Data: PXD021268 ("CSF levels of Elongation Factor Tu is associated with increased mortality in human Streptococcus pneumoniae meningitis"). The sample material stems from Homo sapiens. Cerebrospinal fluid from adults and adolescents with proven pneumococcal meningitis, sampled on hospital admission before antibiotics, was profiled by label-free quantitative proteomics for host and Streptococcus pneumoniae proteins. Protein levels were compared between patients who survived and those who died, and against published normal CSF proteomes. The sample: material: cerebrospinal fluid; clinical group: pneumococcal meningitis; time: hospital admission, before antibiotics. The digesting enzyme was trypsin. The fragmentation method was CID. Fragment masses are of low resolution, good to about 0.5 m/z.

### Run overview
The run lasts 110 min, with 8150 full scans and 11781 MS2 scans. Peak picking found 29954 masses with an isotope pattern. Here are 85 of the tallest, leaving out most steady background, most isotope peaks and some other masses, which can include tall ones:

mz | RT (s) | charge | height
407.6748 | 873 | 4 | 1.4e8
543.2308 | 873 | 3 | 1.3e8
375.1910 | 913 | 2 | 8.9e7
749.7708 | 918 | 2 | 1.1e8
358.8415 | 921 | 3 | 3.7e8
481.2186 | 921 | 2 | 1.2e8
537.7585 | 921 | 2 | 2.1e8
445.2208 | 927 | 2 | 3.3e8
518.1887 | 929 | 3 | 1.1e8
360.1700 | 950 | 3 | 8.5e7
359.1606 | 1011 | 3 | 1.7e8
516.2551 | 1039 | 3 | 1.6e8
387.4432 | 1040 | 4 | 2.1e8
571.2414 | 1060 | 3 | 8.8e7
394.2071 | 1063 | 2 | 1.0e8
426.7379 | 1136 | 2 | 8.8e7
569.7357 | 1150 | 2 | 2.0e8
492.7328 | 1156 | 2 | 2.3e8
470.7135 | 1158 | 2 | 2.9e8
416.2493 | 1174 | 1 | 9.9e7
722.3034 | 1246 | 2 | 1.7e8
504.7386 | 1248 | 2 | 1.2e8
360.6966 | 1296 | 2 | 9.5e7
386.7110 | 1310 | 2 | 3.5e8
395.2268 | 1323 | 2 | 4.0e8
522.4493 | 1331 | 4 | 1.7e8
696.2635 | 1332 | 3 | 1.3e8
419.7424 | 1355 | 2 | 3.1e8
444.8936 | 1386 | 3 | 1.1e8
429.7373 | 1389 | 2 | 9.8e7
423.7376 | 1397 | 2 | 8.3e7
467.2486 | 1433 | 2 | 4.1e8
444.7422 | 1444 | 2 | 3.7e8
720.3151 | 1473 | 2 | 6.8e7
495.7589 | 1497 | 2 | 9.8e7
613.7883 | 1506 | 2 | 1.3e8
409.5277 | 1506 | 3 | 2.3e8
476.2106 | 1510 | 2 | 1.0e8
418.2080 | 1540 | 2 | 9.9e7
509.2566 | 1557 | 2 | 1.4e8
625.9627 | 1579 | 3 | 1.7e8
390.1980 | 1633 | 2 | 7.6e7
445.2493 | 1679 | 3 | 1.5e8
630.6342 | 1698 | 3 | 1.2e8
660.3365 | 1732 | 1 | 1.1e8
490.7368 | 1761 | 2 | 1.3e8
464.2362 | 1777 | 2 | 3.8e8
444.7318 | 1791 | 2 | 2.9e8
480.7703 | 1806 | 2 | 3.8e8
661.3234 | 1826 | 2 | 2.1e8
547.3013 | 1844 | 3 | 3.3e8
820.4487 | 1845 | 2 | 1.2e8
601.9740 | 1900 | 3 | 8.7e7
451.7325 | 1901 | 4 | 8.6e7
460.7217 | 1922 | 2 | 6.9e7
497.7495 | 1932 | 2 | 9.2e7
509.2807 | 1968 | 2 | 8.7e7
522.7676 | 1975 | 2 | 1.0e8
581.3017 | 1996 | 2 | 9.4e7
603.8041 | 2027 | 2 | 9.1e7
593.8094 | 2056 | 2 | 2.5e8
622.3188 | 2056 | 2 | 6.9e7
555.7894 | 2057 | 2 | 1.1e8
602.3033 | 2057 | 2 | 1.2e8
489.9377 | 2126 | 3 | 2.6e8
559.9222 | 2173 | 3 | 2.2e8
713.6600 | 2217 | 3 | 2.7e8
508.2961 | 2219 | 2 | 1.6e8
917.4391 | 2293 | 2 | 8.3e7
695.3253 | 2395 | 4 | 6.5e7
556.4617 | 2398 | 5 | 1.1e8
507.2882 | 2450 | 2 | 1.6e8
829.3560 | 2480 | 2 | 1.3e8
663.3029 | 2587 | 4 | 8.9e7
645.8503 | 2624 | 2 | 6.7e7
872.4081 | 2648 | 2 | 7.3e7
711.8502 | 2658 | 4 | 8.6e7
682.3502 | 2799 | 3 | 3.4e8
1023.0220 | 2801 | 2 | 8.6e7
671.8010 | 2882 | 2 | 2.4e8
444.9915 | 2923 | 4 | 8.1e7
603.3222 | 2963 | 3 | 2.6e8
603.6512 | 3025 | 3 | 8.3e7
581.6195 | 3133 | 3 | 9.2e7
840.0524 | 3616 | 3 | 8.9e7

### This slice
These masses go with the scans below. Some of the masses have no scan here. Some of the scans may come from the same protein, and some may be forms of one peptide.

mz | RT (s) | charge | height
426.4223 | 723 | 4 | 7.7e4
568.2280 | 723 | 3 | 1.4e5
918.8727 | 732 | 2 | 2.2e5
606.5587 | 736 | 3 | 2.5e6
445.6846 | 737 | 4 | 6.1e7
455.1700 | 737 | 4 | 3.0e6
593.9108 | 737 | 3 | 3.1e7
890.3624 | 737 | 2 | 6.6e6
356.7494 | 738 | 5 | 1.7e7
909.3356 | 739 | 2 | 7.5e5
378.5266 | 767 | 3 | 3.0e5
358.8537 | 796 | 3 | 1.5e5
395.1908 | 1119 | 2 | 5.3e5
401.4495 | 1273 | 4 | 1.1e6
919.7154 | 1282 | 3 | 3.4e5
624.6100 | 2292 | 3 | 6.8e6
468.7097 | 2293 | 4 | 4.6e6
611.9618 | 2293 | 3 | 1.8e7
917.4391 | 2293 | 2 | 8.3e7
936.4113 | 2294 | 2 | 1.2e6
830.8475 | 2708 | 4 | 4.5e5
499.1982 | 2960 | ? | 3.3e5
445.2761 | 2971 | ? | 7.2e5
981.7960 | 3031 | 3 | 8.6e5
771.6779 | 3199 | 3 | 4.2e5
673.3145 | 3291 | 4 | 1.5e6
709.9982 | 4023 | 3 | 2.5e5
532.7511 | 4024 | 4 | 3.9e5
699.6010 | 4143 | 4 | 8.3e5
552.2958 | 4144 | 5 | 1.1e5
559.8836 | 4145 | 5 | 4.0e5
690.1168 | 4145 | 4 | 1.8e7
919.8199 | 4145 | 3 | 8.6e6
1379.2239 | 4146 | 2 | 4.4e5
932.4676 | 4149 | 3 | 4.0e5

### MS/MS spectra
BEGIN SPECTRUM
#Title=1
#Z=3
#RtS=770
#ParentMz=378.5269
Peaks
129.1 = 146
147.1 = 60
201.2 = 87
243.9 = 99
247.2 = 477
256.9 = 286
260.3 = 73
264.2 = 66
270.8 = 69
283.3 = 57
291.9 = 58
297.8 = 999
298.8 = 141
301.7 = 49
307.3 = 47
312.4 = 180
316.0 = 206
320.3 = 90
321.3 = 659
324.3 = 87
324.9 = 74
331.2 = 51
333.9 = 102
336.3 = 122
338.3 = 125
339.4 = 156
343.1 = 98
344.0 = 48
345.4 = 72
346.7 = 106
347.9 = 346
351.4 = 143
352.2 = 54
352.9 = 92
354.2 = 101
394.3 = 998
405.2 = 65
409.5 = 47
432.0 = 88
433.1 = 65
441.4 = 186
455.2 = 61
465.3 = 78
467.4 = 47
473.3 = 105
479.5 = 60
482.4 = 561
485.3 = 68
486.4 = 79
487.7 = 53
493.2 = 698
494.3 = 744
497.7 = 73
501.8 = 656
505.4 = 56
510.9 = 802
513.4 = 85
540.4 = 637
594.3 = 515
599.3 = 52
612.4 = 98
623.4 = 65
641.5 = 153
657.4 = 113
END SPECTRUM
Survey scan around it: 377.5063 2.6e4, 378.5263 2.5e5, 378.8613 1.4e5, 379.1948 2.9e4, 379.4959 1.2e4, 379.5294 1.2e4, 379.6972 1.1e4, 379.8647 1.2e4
What each peak is:
297.8	b5(2+)
494.3	b8(2+)
493.2	b4
321.3	y5(2+)
540.4	y4
482.4	y8(2+)
594.3	b5
247.2	b4(2+)
339.4	b6-18(2+)
641.5	y5
129.1	y1-18
147.1	y1
Putative peptide: [Carbamidomethyl]-LHGKTTYEK
Chance of being right: 0.35
Protein: Lactotransferrin (LTF, P02788), if the peptide is right

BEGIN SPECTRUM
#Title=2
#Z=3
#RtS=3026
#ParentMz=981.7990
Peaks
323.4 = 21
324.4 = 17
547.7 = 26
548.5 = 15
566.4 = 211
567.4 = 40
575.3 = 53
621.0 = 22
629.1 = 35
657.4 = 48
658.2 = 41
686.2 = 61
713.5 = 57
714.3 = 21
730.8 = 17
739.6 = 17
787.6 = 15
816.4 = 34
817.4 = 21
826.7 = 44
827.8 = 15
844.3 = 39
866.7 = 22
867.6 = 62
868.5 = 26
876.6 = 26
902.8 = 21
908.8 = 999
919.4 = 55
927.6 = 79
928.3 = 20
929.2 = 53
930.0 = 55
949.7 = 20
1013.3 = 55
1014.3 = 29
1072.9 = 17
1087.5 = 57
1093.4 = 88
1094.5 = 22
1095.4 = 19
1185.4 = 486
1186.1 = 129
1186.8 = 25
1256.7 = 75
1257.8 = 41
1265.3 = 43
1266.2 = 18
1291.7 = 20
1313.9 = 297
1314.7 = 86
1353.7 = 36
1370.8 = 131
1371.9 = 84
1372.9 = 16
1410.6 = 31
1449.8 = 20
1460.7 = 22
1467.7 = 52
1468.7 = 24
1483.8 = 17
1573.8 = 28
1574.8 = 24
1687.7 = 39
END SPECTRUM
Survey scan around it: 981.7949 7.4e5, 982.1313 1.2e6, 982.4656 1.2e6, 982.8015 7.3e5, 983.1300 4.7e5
What each peak is:
908.8	y25(3+)
1185.4	y22(2+)
1313.9	y12
566.4	y5
1370.8	y13
1093.4	y20(2+)
1314.7	y12+i
1371.9	y13+i
686.2	y13(2+)
713.5	y6
1087.5	b10
919.4	b8
1013.3	y19(2+)
575.3	b5
929.2	y17(2+)
826.7	y7
1265.3	y23(2+)
567.4	y5+i
1687.7	b16
1573.8	b14
1574.8	b14+i
1460.7	b13
714.3	y6+i
827.8	y7+i
Putative peptide: YGPPC[Carbamidomethyl]PSC[Carbamidomethyl]PAPEFLGGPSVFLFPPKPK
Chance of being right: 0.99
Protein: Immunoglobulin heavy constant gamma 4 (IGHG4, P01861)

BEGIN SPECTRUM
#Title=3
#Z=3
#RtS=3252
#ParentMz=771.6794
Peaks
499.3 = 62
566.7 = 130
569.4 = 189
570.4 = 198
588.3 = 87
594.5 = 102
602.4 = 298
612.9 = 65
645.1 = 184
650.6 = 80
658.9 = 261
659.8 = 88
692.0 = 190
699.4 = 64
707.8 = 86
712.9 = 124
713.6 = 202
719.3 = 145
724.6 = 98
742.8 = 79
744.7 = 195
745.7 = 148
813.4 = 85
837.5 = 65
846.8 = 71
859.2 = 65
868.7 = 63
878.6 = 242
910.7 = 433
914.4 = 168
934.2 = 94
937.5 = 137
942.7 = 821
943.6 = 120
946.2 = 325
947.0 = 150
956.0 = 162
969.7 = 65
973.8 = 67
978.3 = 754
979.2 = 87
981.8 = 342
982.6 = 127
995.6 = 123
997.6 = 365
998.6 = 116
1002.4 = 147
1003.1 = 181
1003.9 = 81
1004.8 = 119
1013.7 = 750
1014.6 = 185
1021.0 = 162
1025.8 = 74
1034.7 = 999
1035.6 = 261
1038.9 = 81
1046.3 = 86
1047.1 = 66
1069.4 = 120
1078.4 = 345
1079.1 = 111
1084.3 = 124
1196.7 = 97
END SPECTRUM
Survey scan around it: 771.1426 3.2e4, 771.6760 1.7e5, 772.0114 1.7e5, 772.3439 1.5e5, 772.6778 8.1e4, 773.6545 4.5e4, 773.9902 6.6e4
What each peak is: no assignments
Putative peptide: not identified

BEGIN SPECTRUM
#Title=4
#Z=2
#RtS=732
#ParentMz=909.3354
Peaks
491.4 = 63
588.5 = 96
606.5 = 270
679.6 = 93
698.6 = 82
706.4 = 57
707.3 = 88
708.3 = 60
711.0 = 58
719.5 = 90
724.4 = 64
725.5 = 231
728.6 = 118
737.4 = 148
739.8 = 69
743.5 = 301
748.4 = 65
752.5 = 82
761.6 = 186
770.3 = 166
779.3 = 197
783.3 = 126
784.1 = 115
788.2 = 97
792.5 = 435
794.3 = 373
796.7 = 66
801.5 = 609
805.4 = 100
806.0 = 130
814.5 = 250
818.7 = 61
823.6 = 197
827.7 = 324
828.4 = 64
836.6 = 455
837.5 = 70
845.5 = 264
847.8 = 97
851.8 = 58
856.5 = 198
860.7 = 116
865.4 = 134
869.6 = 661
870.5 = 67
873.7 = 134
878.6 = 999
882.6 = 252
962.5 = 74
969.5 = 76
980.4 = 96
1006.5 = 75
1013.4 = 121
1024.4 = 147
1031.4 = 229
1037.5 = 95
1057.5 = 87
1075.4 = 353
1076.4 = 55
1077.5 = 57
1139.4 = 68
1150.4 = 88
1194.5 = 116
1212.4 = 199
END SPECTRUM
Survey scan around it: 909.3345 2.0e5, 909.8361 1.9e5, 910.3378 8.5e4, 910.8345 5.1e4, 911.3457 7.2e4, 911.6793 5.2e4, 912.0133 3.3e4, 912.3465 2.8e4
What each peak is:
801.5	y13(2+)
836.6	b14(2+)
794.3	b7
1075.4	b9
743.5	y6
606.5	y5
725.5	y6-18
1212.4	b10
1024.4	y8
1194.5	b10-18
679.6	b6
707.3	y11(2+)
1057.5	b9-18
1006.5	y8-18
1139.4	y9
491.4	y4-18
1076.4	b9+i
Putative peptide: TDTSHHDQDHPTFNK and a calcium ion in place of two protons (+37.947 Da), position not fixed by the fragments
Chance of being right: 0.90
Protein: Alpha-1-antitrypsin (SERPINA1, P01009)

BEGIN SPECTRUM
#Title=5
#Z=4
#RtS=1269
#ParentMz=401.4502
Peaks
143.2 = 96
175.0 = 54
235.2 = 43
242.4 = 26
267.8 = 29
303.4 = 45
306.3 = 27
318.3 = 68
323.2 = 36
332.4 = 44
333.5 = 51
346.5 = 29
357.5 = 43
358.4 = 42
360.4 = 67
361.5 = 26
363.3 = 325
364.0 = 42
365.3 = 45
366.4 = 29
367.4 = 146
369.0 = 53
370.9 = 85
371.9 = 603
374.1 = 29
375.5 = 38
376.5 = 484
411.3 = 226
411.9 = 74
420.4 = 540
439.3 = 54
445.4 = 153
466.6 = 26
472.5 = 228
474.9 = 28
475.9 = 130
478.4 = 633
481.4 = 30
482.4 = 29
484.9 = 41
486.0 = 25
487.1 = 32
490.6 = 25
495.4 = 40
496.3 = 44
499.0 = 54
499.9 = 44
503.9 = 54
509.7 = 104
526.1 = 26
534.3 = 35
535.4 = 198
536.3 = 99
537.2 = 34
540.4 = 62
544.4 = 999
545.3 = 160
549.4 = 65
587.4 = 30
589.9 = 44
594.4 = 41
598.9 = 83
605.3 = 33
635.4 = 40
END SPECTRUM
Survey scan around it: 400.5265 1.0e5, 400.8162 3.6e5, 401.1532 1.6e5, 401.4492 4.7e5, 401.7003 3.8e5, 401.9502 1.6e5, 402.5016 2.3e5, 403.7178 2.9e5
What each peak is:
478.4	y12(3+)
371.9	y6(2+)
420.4	y7(2+)
411.3	y7-18(2+)
445.4	y11(3+)
367.4	b9(3+)
475.9	y8-18(2+)
143.2	a1
598.9	y10(2+)
175.0	y1
635.4	b5
605.3	y5
Putative peptide: [Carbamidomethyl]-LVHVEEPHTETVR
Chance of being right: 0.55
Alternatives: LVH[Carbamidomethyl]VEEPHTETVR - 0.30
Too few site-determining ions to place the modification firmly.
Protein: Alpha-2-macroglobulin (A2M, P01023)

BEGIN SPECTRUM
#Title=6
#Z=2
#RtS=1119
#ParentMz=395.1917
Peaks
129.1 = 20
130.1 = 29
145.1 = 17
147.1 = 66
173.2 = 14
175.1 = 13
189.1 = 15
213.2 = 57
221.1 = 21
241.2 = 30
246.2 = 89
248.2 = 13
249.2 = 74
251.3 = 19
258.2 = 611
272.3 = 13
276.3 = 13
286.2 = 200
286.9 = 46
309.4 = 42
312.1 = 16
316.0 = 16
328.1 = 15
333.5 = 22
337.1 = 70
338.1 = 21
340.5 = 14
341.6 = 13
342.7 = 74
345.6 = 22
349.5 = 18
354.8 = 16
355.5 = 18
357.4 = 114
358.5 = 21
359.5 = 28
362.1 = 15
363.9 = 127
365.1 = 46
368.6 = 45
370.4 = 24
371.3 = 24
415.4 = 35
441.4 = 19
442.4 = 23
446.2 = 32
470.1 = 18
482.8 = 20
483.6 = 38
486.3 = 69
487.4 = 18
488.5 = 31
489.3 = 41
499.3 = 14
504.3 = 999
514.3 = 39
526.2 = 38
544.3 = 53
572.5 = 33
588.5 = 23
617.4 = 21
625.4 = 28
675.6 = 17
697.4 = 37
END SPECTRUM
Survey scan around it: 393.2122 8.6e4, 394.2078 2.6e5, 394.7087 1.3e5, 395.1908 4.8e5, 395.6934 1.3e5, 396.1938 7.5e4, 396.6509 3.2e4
What each peak is:
504.3	y4
258.2	a3
286.2	b3
357.4	y3-18
246.2	y2
486.3	y4-18
147.1	y1
544.3	b5
526.2	b5-18
130.1	y1-17
625.4	b6-18
358.5	y3-18+i
129.1	y1-18
Putative peptide: STPEEVK
Chance of being right: 0.90
Protein: Cofilin-1 (CFL1, P23528)

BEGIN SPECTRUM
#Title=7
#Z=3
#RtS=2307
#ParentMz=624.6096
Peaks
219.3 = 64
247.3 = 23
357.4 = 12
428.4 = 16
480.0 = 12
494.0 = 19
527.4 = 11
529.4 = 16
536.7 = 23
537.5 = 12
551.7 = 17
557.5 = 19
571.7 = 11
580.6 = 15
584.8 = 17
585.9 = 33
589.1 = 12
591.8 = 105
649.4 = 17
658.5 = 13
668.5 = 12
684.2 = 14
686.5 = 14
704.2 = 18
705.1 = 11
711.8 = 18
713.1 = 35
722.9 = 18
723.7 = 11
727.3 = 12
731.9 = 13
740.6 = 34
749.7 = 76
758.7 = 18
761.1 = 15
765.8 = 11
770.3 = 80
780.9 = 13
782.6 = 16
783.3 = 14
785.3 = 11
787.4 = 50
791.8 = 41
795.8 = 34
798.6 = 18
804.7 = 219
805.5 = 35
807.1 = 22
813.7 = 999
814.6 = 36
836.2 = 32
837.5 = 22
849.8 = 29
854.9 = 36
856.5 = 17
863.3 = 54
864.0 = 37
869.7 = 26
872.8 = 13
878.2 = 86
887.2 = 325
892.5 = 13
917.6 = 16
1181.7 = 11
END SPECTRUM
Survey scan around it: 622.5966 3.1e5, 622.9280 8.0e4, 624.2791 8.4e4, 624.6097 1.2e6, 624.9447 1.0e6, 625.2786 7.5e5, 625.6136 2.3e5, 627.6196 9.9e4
What each peak is:
813.7	y16(2+)
887.2	y17(2+)
591.8	y11(2+)
878.2	y17-18(2+)
770.3	y15(2+)
219.3	a2
787.4	b8-17
713.1	y14(2+)
247.3	b2
Putative peptide: VFSNGADLSGVTEEAPLK with a calcium ion in place of two protons (+37.947 Da) (unlocalised)
Chance of being right: 0.90
Protein: Alpha-1-antitrypsin (SERPINA1, P01009)

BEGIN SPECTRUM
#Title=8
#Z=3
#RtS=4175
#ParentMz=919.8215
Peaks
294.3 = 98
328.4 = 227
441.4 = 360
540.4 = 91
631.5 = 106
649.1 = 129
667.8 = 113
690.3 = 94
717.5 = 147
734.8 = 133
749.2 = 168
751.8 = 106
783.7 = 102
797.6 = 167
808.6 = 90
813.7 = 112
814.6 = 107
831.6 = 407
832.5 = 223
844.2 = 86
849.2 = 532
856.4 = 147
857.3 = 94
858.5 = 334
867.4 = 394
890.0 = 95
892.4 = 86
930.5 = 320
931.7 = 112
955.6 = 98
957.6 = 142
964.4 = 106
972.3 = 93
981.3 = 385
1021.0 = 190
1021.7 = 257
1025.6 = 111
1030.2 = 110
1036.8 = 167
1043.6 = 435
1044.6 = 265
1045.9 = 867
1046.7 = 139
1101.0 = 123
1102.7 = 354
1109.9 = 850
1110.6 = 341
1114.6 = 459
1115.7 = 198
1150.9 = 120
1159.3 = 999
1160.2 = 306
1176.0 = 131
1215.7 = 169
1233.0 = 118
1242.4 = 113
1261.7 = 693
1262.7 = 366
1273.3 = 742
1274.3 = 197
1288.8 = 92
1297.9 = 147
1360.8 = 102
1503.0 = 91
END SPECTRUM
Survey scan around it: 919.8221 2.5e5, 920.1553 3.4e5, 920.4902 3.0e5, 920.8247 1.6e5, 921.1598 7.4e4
What each peak is:
1159.3	y19(2+) or b20(2+)
1045.9	y17(2+)
1109.9	y18(2+)
1273.3	y21(2+)
1261.7	y10
849.2	b15-18(2+) or y21(3+)
1114.6	y9
1043.6	y8
831.6	y6
867.4	y14(2+)
981.3	y16(2+)
1262.7	y10+i
441.4	y3 or b4
1102.7	b19(2+)
858.5	b15(2+)
930.5	y7
1044.6	y8+i
328.4	b3
832.5	y6+i
1115.7	y9+i
1021.0	b18(2+)
1215.7	y20(2+)
749.2	b13(2+)
1036.8	y17-18(2+)
797.6	b7
717.5	y5
649.1	b11(2+)
1233.0	b21(2+)
813.7	b14-18(2+) or y6-18
931.7	y7+i
1025.6	b9 or y8-18
631.5	y10(2+)
964.4	b17(2+)
1360.8	y11
294.3	y2
972.3	y16-18(2+)
540.4	b5
Putative peptide: IVDLVKELDRDTVFALVNYIFFK
Chance of being right: 0.99
Protein: Alpha-1-antitrypsin (SERPINA1, P01009)

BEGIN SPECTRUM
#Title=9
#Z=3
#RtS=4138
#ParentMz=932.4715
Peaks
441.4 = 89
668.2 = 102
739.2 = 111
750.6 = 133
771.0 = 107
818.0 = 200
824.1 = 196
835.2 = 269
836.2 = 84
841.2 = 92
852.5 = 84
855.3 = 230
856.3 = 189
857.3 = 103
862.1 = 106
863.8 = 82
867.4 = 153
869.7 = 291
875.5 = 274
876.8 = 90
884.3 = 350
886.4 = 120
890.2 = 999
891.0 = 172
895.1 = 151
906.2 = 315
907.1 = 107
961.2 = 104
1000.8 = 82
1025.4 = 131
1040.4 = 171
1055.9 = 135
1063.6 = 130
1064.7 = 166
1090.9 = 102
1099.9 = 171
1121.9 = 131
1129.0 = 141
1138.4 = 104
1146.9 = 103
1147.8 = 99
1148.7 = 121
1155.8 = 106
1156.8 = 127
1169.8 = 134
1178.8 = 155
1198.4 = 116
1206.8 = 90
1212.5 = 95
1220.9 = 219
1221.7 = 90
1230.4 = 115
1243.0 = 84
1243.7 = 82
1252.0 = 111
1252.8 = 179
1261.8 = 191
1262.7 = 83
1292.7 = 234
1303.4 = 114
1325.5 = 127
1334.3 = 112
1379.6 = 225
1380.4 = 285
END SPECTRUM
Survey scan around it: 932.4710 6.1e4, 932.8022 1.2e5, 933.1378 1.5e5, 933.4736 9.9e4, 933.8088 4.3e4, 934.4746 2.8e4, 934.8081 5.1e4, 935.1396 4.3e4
Against scan 8, the neutral mass is about 37.95 Da heavier. Recurring here: that scan's y10. Shifted by that mass, divided by the ion's charge: that scan's b18(2+) to 1040.4, b19(2+) to 1121.9, b21(2+) to 1252.0, y17(2+) to 1064.7, y18(2+) to 1129.0.
What each peak is:
1261.8	y10
1040.4	b18(2+)
1064.7	y17(2+)
1129.0	y18(2+)
1121.9	b19(2+)
1025.4	b9 or y8-18
1325.5	b22(2+)
1252.0	b21(2+)
668.2	b11(2+) or b6
441.4	y3 or b4
1262.7	y10+i
Putative peptide: IVDLVKELDRDTVFALVNYIFFK, carrying a calcium ion in place of two protons (+37.947 Da) at an undetermined site
Chance of being right: 0.90
Protein: Alpha-1-antitrypsin (SERPINA1, P01009)

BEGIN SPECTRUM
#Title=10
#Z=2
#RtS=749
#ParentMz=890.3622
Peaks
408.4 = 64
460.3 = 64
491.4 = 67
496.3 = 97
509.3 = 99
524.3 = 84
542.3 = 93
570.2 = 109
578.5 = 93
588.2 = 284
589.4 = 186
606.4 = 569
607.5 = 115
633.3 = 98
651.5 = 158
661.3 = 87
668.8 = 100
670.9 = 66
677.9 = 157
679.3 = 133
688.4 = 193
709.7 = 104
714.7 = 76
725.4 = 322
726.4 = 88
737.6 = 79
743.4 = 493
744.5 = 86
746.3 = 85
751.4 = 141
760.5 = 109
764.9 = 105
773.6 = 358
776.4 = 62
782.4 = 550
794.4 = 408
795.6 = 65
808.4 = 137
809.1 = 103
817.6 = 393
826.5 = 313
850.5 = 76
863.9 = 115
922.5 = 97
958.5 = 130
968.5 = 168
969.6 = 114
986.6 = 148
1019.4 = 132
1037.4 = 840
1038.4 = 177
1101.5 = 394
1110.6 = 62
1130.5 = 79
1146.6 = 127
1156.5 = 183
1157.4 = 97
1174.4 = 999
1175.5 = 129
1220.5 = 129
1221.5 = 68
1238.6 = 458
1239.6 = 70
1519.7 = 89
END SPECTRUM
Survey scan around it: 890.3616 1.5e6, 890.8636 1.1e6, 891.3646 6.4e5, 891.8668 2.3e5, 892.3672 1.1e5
Relative to scan 4, the neutral mass is about 37.95 Da lighter. Recurring here: that scan's b6, b7, y5 and y6. Moved by the same mass, divided by the ion's charge: that scan's b9 to 1037.4, b10 to 1174.4, b14(2+) to 817.6, y8 to 986.6, y9 to 1101.5.
What each peak is:
1174.4	b10
1037.4	b9
606.4	y5
782.4	y13(2+)
743.4	y6
1238.6	y10
794.4	b7
1101.5	y9
817.6	b14(2+)
725.4	y6-18
688.4	y11(2+)
1156.5	b10-18
1038.4	b9+i
986.6	y8
679.3	b6
1019.4	b9-18
1175.5	b10+i
1220.5	y10-18
607.5	y5+i
760.5	b13(2+)
509.3	y4
922.5	b8
542.3	b5
1519.7	b13
661.3	b6-18
744.5	y6+i
524.3	b5-18
1239.6	y10+i
491.4	y4-18
795.6	b7+i
408.4	y3
776.4	b7-18
Putative peptide: TDTSHHDQDHPTFNK
Chance of being right: 0.99
Protein: Alpha-1-antitrypsin (SERPINA1, P01009)

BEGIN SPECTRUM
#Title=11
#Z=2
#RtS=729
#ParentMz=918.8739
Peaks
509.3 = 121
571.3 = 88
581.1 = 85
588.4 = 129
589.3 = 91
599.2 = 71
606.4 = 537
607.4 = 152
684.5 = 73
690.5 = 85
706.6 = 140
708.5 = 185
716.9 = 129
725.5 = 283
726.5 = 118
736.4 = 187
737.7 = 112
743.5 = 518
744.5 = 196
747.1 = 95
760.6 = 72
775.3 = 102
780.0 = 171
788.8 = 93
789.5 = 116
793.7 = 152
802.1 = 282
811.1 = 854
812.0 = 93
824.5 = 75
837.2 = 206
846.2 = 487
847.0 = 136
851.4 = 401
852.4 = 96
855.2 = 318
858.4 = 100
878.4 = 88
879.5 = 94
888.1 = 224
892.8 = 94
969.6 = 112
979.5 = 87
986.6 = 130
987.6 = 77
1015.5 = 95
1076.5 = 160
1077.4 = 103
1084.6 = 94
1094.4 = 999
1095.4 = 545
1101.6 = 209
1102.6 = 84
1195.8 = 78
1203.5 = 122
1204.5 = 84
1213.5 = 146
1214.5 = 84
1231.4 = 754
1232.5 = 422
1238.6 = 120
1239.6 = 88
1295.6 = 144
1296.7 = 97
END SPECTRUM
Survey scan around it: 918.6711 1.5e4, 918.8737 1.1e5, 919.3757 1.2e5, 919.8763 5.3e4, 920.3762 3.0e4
What each peak is: no assignments
Putative peptide: unidentified

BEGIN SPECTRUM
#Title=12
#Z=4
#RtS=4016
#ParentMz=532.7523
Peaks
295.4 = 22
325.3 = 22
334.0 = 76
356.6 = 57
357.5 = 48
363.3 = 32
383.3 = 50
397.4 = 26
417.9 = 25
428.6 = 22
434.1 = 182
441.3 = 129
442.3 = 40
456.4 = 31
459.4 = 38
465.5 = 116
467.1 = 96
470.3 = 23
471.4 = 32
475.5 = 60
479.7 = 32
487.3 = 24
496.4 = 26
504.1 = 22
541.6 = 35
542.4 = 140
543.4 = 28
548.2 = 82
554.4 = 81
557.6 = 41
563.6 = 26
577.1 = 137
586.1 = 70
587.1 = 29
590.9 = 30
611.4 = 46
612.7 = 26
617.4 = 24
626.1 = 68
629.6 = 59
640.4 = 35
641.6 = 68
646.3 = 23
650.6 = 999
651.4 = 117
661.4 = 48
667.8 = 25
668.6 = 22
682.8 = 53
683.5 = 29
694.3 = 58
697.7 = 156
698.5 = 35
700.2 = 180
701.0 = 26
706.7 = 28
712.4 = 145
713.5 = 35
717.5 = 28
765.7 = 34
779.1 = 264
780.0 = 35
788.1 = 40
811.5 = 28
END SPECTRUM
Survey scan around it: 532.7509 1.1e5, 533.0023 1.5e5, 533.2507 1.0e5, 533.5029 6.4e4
What each peak is:
779.1	b13-18(2+)
434.1	b7(2+)
441.3	y3
554.4	y4
442.3	y3+i
717.5	y5
Putative peptide: ELDRDTVFALVNYIFFK plus a calcium ion in place of two protons (+37.947 Da), site not determined
Chance of being right: 0.90
Protein: Alpha-1-antitrypsin (SERPINA1, P01009)

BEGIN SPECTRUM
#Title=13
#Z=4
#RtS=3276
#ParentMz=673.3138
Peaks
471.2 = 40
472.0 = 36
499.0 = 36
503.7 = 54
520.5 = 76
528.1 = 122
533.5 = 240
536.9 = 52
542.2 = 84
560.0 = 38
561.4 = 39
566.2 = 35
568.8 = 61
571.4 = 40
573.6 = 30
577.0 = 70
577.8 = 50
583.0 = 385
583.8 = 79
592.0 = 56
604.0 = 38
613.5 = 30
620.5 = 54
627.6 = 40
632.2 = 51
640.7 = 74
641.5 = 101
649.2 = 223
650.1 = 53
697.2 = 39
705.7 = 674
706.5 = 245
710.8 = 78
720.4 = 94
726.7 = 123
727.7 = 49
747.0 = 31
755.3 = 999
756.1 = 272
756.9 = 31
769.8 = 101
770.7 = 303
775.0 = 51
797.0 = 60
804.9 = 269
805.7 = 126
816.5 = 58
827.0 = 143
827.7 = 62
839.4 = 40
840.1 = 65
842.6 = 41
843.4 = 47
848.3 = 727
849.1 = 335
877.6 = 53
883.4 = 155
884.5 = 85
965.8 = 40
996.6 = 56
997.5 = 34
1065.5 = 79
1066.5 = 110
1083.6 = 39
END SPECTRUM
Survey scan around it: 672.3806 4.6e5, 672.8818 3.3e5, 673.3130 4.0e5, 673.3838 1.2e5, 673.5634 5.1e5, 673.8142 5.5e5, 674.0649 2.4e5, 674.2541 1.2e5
What each peak is:
755.3	y14(2+)
705.7	y13(2+)
533.5	y9(2+)
883.4	b17-18(2+)
542.2	b9(2+)
1083.6	b9
Putative peptide: WPLDTDADM[Oxidation]VVSVGTASKELKDFK, carrying a sodium ion in place of a proton (+21.982 Da) at an undetermined site
Chance of being right: 0.40
Protein: Protein-arginine deiminase type-1 (PADI1, Q9ULC6), if the peptide is right

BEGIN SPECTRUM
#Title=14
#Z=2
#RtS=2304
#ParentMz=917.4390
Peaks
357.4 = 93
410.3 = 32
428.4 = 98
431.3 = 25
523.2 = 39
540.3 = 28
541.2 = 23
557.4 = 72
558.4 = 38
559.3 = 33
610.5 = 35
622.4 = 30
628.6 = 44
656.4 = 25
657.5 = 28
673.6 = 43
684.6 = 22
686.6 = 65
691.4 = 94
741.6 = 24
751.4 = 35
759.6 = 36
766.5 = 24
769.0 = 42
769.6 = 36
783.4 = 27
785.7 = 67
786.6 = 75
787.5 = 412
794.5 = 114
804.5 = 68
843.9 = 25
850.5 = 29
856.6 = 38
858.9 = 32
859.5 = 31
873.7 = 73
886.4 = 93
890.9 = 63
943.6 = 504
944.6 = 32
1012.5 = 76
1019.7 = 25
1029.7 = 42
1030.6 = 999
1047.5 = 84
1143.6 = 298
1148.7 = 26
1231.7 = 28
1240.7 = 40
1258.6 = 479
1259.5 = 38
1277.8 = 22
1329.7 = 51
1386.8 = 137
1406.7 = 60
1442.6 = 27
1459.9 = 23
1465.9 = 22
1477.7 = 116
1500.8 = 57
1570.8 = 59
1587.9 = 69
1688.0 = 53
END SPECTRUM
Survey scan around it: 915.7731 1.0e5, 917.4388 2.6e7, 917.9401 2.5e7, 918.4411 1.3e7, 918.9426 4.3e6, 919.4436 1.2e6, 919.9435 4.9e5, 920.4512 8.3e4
What each peak is:
1030.6	y10
943.6	y9
1258.6	y12
787.5	y7
1143.6	y11
1386.8	y14
1477.7	b15
794.5	y16(2+)
428.4	y4
691.4	b7
886.4	y8
357.4	y3
1047.5	b11
786.6	b8-18
557.4	y5
1587.9	y16
804.5	b8
686.6	y6
1406.7	b14
1570.8	y16-17
1500.8	y15
1688.0	b17
1329.7	y13
1029.7	b11-18
1240.7	y12-18
1259.5	y12+i
944.6	y9+i
410.3	y4-18
540.3	y5-17
1148.7	b12
431.3	b4-17
1459.9	b15-18
1277.8	b13
Putative peptide: VFSNGADLSGVTEEAPLK
Chance of being right: 0.99
Protein: Alpha-1-antitrypsin (SERPINA1, P01009)

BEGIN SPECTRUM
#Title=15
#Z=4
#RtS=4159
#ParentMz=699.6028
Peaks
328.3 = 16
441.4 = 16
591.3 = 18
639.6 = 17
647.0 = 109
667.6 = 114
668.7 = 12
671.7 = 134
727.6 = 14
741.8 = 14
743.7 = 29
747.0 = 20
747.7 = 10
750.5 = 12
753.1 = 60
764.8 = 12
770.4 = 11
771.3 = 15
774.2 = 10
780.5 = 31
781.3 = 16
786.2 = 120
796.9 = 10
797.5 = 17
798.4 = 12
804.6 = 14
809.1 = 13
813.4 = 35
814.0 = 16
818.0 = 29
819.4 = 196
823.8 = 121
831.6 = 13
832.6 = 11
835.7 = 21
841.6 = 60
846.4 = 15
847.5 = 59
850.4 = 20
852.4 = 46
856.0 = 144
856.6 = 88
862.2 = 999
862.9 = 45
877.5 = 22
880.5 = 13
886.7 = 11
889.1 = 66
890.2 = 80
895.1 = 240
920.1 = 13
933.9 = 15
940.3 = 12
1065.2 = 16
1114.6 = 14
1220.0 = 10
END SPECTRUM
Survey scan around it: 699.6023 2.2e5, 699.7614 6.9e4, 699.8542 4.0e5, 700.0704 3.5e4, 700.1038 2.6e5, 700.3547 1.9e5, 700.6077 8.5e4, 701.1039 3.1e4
What each peak is:
862.2	y21(3+)
895.1	y22(3+)
856.0	y21-18(3+)
823.8	y20(3+)
786.2	y19(3+) or b20(3+)
841.6	b14(2+)
753.1	y18(3+)
813.4	y6-18
Putative peptide: IVDLVKELDRDTVFALVNYIFFK + a calcium ion in place of two protons (+37.947 Da) (site open)
Chance of being right: 0.90
Protein: Alpha-1-antitrypsin (SERPINA1, P01009)

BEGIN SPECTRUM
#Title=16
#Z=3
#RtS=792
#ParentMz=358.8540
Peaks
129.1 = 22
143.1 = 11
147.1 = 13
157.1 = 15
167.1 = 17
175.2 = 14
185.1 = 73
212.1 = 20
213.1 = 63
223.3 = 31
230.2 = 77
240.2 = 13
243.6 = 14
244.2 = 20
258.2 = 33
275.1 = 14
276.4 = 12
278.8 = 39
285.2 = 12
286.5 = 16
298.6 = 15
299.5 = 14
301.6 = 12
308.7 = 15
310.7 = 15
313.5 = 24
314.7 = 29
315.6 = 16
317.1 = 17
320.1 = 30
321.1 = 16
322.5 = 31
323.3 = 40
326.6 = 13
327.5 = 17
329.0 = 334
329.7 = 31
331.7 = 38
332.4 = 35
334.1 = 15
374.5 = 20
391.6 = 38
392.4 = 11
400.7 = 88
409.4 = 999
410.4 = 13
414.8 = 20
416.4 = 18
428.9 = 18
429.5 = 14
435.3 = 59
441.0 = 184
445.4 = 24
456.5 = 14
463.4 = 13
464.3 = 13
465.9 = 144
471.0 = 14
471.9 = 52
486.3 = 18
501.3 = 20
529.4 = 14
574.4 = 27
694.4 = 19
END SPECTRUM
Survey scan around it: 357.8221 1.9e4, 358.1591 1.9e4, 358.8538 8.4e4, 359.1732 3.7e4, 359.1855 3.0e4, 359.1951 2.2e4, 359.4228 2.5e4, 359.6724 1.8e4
What each peak is:
409.4	y7(2+)
465.9	y8(2+)
230.2	a2
223.3	y4(2+)
574.4	y5
445.4	y4
374.5	y3
Putative peptide: [Carbamidomethyl]-SLNEEAVKK
Chance of being right: 0.80
Protein: Alpha-2-macroglobulin (A2M, P01023), if the peptide is right

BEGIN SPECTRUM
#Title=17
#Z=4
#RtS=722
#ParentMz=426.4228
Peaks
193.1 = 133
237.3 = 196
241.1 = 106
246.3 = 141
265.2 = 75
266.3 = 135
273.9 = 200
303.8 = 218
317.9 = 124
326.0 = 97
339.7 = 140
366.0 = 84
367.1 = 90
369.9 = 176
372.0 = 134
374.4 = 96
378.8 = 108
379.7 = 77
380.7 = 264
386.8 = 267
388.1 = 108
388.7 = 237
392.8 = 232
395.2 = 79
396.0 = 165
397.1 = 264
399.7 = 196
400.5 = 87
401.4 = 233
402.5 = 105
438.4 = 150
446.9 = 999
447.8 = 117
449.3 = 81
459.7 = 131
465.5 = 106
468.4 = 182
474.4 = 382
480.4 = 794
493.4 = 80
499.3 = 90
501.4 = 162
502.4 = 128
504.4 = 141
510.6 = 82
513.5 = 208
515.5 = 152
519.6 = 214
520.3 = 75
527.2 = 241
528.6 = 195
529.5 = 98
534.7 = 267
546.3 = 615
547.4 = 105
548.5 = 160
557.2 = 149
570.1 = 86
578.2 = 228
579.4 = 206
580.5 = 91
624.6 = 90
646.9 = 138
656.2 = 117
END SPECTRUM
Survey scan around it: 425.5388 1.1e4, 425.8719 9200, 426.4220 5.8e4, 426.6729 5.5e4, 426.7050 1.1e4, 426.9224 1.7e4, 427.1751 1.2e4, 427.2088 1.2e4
What each peak is:
446.9	b7(2+) or y11(3+)
480.4	y12(3+)
546.3	y5
547.4	y5+i
366.0	b3
449.3	y4
265.2	b2
Putative peptide: TYTC[Carbamidomethyl]NVDHKPSNTK + a calcium ion in place of two protons (+37.947 Da) (site open)
Chance of being right: 0.90
Protein: Immunoglobulin heavy constant gamma 4 (IGHG4, P01861) (or a close relative)

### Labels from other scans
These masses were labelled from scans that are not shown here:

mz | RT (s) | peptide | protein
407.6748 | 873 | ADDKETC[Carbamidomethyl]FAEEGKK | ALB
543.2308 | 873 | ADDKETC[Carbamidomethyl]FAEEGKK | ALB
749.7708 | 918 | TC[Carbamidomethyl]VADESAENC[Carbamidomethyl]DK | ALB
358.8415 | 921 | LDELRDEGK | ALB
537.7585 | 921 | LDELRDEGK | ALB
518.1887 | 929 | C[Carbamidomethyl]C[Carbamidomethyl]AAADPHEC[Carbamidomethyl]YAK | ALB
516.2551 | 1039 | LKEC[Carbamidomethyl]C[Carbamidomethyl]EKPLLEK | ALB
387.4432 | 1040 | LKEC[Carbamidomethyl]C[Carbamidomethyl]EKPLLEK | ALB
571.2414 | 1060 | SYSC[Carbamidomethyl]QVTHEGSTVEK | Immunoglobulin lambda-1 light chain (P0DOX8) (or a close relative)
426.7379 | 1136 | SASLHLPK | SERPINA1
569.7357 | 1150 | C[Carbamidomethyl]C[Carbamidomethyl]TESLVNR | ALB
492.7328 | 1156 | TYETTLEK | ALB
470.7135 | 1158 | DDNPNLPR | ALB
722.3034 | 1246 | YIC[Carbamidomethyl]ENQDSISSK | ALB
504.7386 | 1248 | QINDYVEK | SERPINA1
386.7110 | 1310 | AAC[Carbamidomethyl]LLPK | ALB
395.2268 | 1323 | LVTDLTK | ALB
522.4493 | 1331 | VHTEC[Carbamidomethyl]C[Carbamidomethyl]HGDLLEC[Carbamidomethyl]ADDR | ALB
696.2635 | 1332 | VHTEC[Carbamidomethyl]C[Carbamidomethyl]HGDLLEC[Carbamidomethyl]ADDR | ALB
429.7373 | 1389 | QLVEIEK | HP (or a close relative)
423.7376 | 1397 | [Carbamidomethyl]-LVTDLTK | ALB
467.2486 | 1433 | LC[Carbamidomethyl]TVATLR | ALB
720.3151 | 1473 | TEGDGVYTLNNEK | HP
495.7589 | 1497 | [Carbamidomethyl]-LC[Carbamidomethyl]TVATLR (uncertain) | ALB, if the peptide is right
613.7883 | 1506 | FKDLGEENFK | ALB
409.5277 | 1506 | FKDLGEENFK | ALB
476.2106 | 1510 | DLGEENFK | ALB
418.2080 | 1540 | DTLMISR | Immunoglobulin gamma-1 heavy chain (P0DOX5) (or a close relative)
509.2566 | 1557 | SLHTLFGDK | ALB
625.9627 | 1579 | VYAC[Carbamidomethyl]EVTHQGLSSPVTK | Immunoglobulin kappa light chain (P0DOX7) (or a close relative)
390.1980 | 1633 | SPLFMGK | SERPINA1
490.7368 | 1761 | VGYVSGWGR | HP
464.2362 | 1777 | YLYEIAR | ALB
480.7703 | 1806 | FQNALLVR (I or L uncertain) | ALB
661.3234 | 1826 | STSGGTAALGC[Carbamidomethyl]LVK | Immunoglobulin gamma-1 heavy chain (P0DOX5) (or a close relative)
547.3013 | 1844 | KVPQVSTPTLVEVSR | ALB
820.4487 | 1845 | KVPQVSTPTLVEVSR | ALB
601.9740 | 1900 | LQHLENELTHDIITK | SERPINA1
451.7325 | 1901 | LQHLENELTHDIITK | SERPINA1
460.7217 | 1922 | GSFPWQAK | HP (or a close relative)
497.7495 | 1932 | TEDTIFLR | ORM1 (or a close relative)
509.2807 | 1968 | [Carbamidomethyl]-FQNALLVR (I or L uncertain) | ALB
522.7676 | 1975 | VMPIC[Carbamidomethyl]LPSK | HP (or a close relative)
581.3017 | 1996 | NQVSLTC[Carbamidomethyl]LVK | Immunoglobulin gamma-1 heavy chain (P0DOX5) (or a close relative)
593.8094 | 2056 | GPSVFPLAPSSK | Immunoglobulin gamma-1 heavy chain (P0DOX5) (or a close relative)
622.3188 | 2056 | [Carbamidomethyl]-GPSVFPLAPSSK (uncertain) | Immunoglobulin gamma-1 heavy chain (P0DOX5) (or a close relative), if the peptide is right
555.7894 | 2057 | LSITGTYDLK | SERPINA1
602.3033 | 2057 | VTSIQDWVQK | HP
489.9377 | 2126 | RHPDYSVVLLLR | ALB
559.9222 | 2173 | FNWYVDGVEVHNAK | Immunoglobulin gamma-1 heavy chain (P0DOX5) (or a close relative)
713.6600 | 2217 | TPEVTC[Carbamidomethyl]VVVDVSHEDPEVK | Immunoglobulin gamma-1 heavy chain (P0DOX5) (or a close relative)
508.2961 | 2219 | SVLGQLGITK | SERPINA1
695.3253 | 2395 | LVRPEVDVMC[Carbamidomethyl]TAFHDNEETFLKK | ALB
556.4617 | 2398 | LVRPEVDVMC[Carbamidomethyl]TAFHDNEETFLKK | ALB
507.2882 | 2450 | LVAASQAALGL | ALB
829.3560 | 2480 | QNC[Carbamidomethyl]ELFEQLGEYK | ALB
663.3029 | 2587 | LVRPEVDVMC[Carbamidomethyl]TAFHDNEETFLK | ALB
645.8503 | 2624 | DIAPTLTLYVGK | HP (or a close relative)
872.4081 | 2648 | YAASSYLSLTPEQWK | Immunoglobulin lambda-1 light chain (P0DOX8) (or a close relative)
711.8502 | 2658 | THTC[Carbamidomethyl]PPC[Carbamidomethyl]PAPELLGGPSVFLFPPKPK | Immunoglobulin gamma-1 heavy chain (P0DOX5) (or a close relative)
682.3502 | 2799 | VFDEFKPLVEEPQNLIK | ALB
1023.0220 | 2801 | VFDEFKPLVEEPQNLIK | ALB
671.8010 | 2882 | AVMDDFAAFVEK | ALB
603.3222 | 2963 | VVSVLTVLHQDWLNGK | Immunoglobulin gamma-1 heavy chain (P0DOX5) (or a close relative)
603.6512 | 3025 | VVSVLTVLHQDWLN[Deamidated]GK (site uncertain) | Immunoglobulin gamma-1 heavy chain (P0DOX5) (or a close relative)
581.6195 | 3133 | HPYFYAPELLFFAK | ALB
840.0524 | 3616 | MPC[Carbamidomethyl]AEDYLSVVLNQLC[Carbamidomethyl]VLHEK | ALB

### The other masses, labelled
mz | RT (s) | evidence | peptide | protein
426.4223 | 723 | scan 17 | TYTC[Carbamidomethyl]NVDHKPSNTK plus a calcium ion in place of two protons (+37.947 Da), site not determined | IGHG4 (or a close relative)
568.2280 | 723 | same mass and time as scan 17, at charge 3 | TYTC[Carbamidomethyl]NVDHKPSNTK with a calcium ion in place of two protons (+37.947 Da) (unlocalised) | IGHG4 (or a close relative)
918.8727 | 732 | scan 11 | unknown | -
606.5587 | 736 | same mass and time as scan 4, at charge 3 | TDTSHHDQDHPTFNK + a calcium ion in place of two protons (+37.947 Da) (site open) | SERPINA1
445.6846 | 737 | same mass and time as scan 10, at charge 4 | TDTSHHDQDHPTFNK | SERPINA1
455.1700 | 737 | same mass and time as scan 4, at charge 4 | TDTSHHDQDHPTFNK with a calcium ion in place of two protons (+37.947 Da) (unlocalised) | SERPINA1
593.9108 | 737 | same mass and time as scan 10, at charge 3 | TDTSHHDQDHPTFNK | SERPINA1
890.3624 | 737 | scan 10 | TDTSHHDQDHPTFNK | SERPINA1
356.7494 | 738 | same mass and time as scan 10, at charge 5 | TDTSHHDQDHPTFNK | SERPINA1
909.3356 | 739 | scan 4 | TDTSHHDQDHPTFNK with a calcium ion in place of two protons (+37.947 Da); the site is not settled | SERPINA1
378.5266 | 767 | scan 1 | [Carbamidomethyl]-LHGKTTYEK (only a guess) | LTF, if the peptide is right
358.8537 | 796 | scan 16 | [Carbamidomethyl]-SLNEEAVKK (uncertain) | A2M, if the peptide is right
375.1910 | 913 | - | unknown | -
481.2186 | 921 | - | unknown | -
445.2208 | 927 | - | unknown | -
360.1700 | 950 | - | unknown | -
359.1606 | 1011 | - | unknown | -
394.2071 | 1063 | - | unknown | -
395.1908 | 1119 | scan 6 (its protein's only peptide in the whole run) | STPEEVK | CFL1 (rests on one peptide)
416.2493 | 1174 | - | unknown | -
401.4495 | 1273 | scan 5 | [Carbamidomethyl]-LVHVEEPHTETVR (site uncertain) | A2M
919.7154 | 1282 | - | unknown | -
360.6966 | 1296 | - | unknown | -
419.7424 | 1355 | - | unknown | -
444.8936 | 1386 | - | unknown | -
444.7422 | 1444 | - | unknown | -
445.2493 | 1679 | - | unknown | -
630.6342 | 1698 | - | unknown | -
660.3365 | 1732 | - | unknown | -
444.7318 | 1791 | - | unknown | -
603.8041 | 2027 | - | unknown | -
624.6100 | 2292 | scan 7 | VFSNGADLSGVTEEAPLK with a calcium ion in place of two protons (+37.947 Da); the site is not settled | SERPINA1
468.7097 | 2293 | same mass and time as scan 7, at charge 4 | VFSNGADLSGVTEEAPLK with a calcium ion in place of two protons (+37.947 Da) (unlocalised) | SERPINA1
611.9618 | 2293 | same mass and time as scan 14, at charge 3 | VFSNGADLSGVTEEAPLK | SERPINA1
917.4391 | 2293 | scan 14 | VFSNGADLSGVTEEAPLK | SERPINA1
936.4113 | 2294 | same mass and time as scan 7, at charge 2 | VFSNGADLSGVTEEAPLK with a calcium ion in place of two protons (+37.947 Da); the site is not settled | SERPINA1
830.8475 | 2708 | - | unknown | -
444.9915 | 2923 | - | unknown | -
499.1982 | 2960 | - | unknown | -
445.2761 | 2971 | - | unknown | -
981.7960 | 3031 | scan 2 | YGPPC[Carbamidomethyl]PSC[Carbamidomethyl]PAPEFLGGPSVFLFPPKPK | IGHG4
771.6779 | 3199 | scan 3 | unknown | -
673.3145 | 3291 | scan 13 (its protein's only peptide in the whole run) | WPLDTDADM[Oxidation]VVSVGTASKELKDFK plus a sodium ion in place of a proton (+21.982 Da), site not determined (only a guess) | PADI1, if the peptide is right (rests on one peptide)
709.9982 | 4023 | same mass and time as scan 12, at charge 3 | ELDRDTVFALVNYIFFK + a calcium ion in place of two protons (+37.947 Da) (site open) | SERPINA1
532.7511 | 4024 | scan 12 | ELDRDTVFALVNYIFFK with a calcium ion in place of two protons (+37.947 Da); the site is not settled | SERPINA1
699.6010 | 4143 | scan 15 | IVDLVKELDRDTVFALVNYIFFK, carrying a calcium ion in place of two protons (+37.947 Da) at an undetermined site | SERPINA1
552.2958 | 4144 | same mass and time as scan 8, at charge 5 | IVDLVKELDRDTVFALVNYIFFK | SERPINA1
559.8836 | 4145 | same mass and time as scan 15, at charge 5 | IVDLVKELDRDTVFALVNYIFFK with a calcium ion in place of two protons (+37.947 Da) (unlocalised) | SERPINA1
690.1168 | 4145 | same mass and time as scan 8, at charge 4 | IVDLVKELDRDTVFALVNYIFFK | SERPINA1
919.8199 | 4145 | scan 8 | IVDLVKELDRDTVFALVNYIFFK | SERPINA1
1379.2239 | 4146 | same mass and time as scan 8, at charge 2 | IVDLVKELDRDTVFALVNYIFFK | SERPINA1
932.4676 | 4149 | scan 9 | IVDLVKELDRDTVFALVNYIFFK + a calcium ion in place of two protons (+37.947 Da) (site open) | SERPINA1

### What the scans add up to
- Scans 2 and 17: 2 peptides of Immunoglobulin heavy constant gamma 4 (IGHG4, P01861). These scans cover residues 80-93 and 102-128 of its 396 residues. 1 of the peptides could also come from a close relative.
- Scans 4, 7, 8, 9, 10, 12, 14 and 15: 4 peptides of Alpha-1-antitrypsin (SERPINA1, P01009). These scans cover residues 35-49, 193-215 and 335-352 of its 418 residues.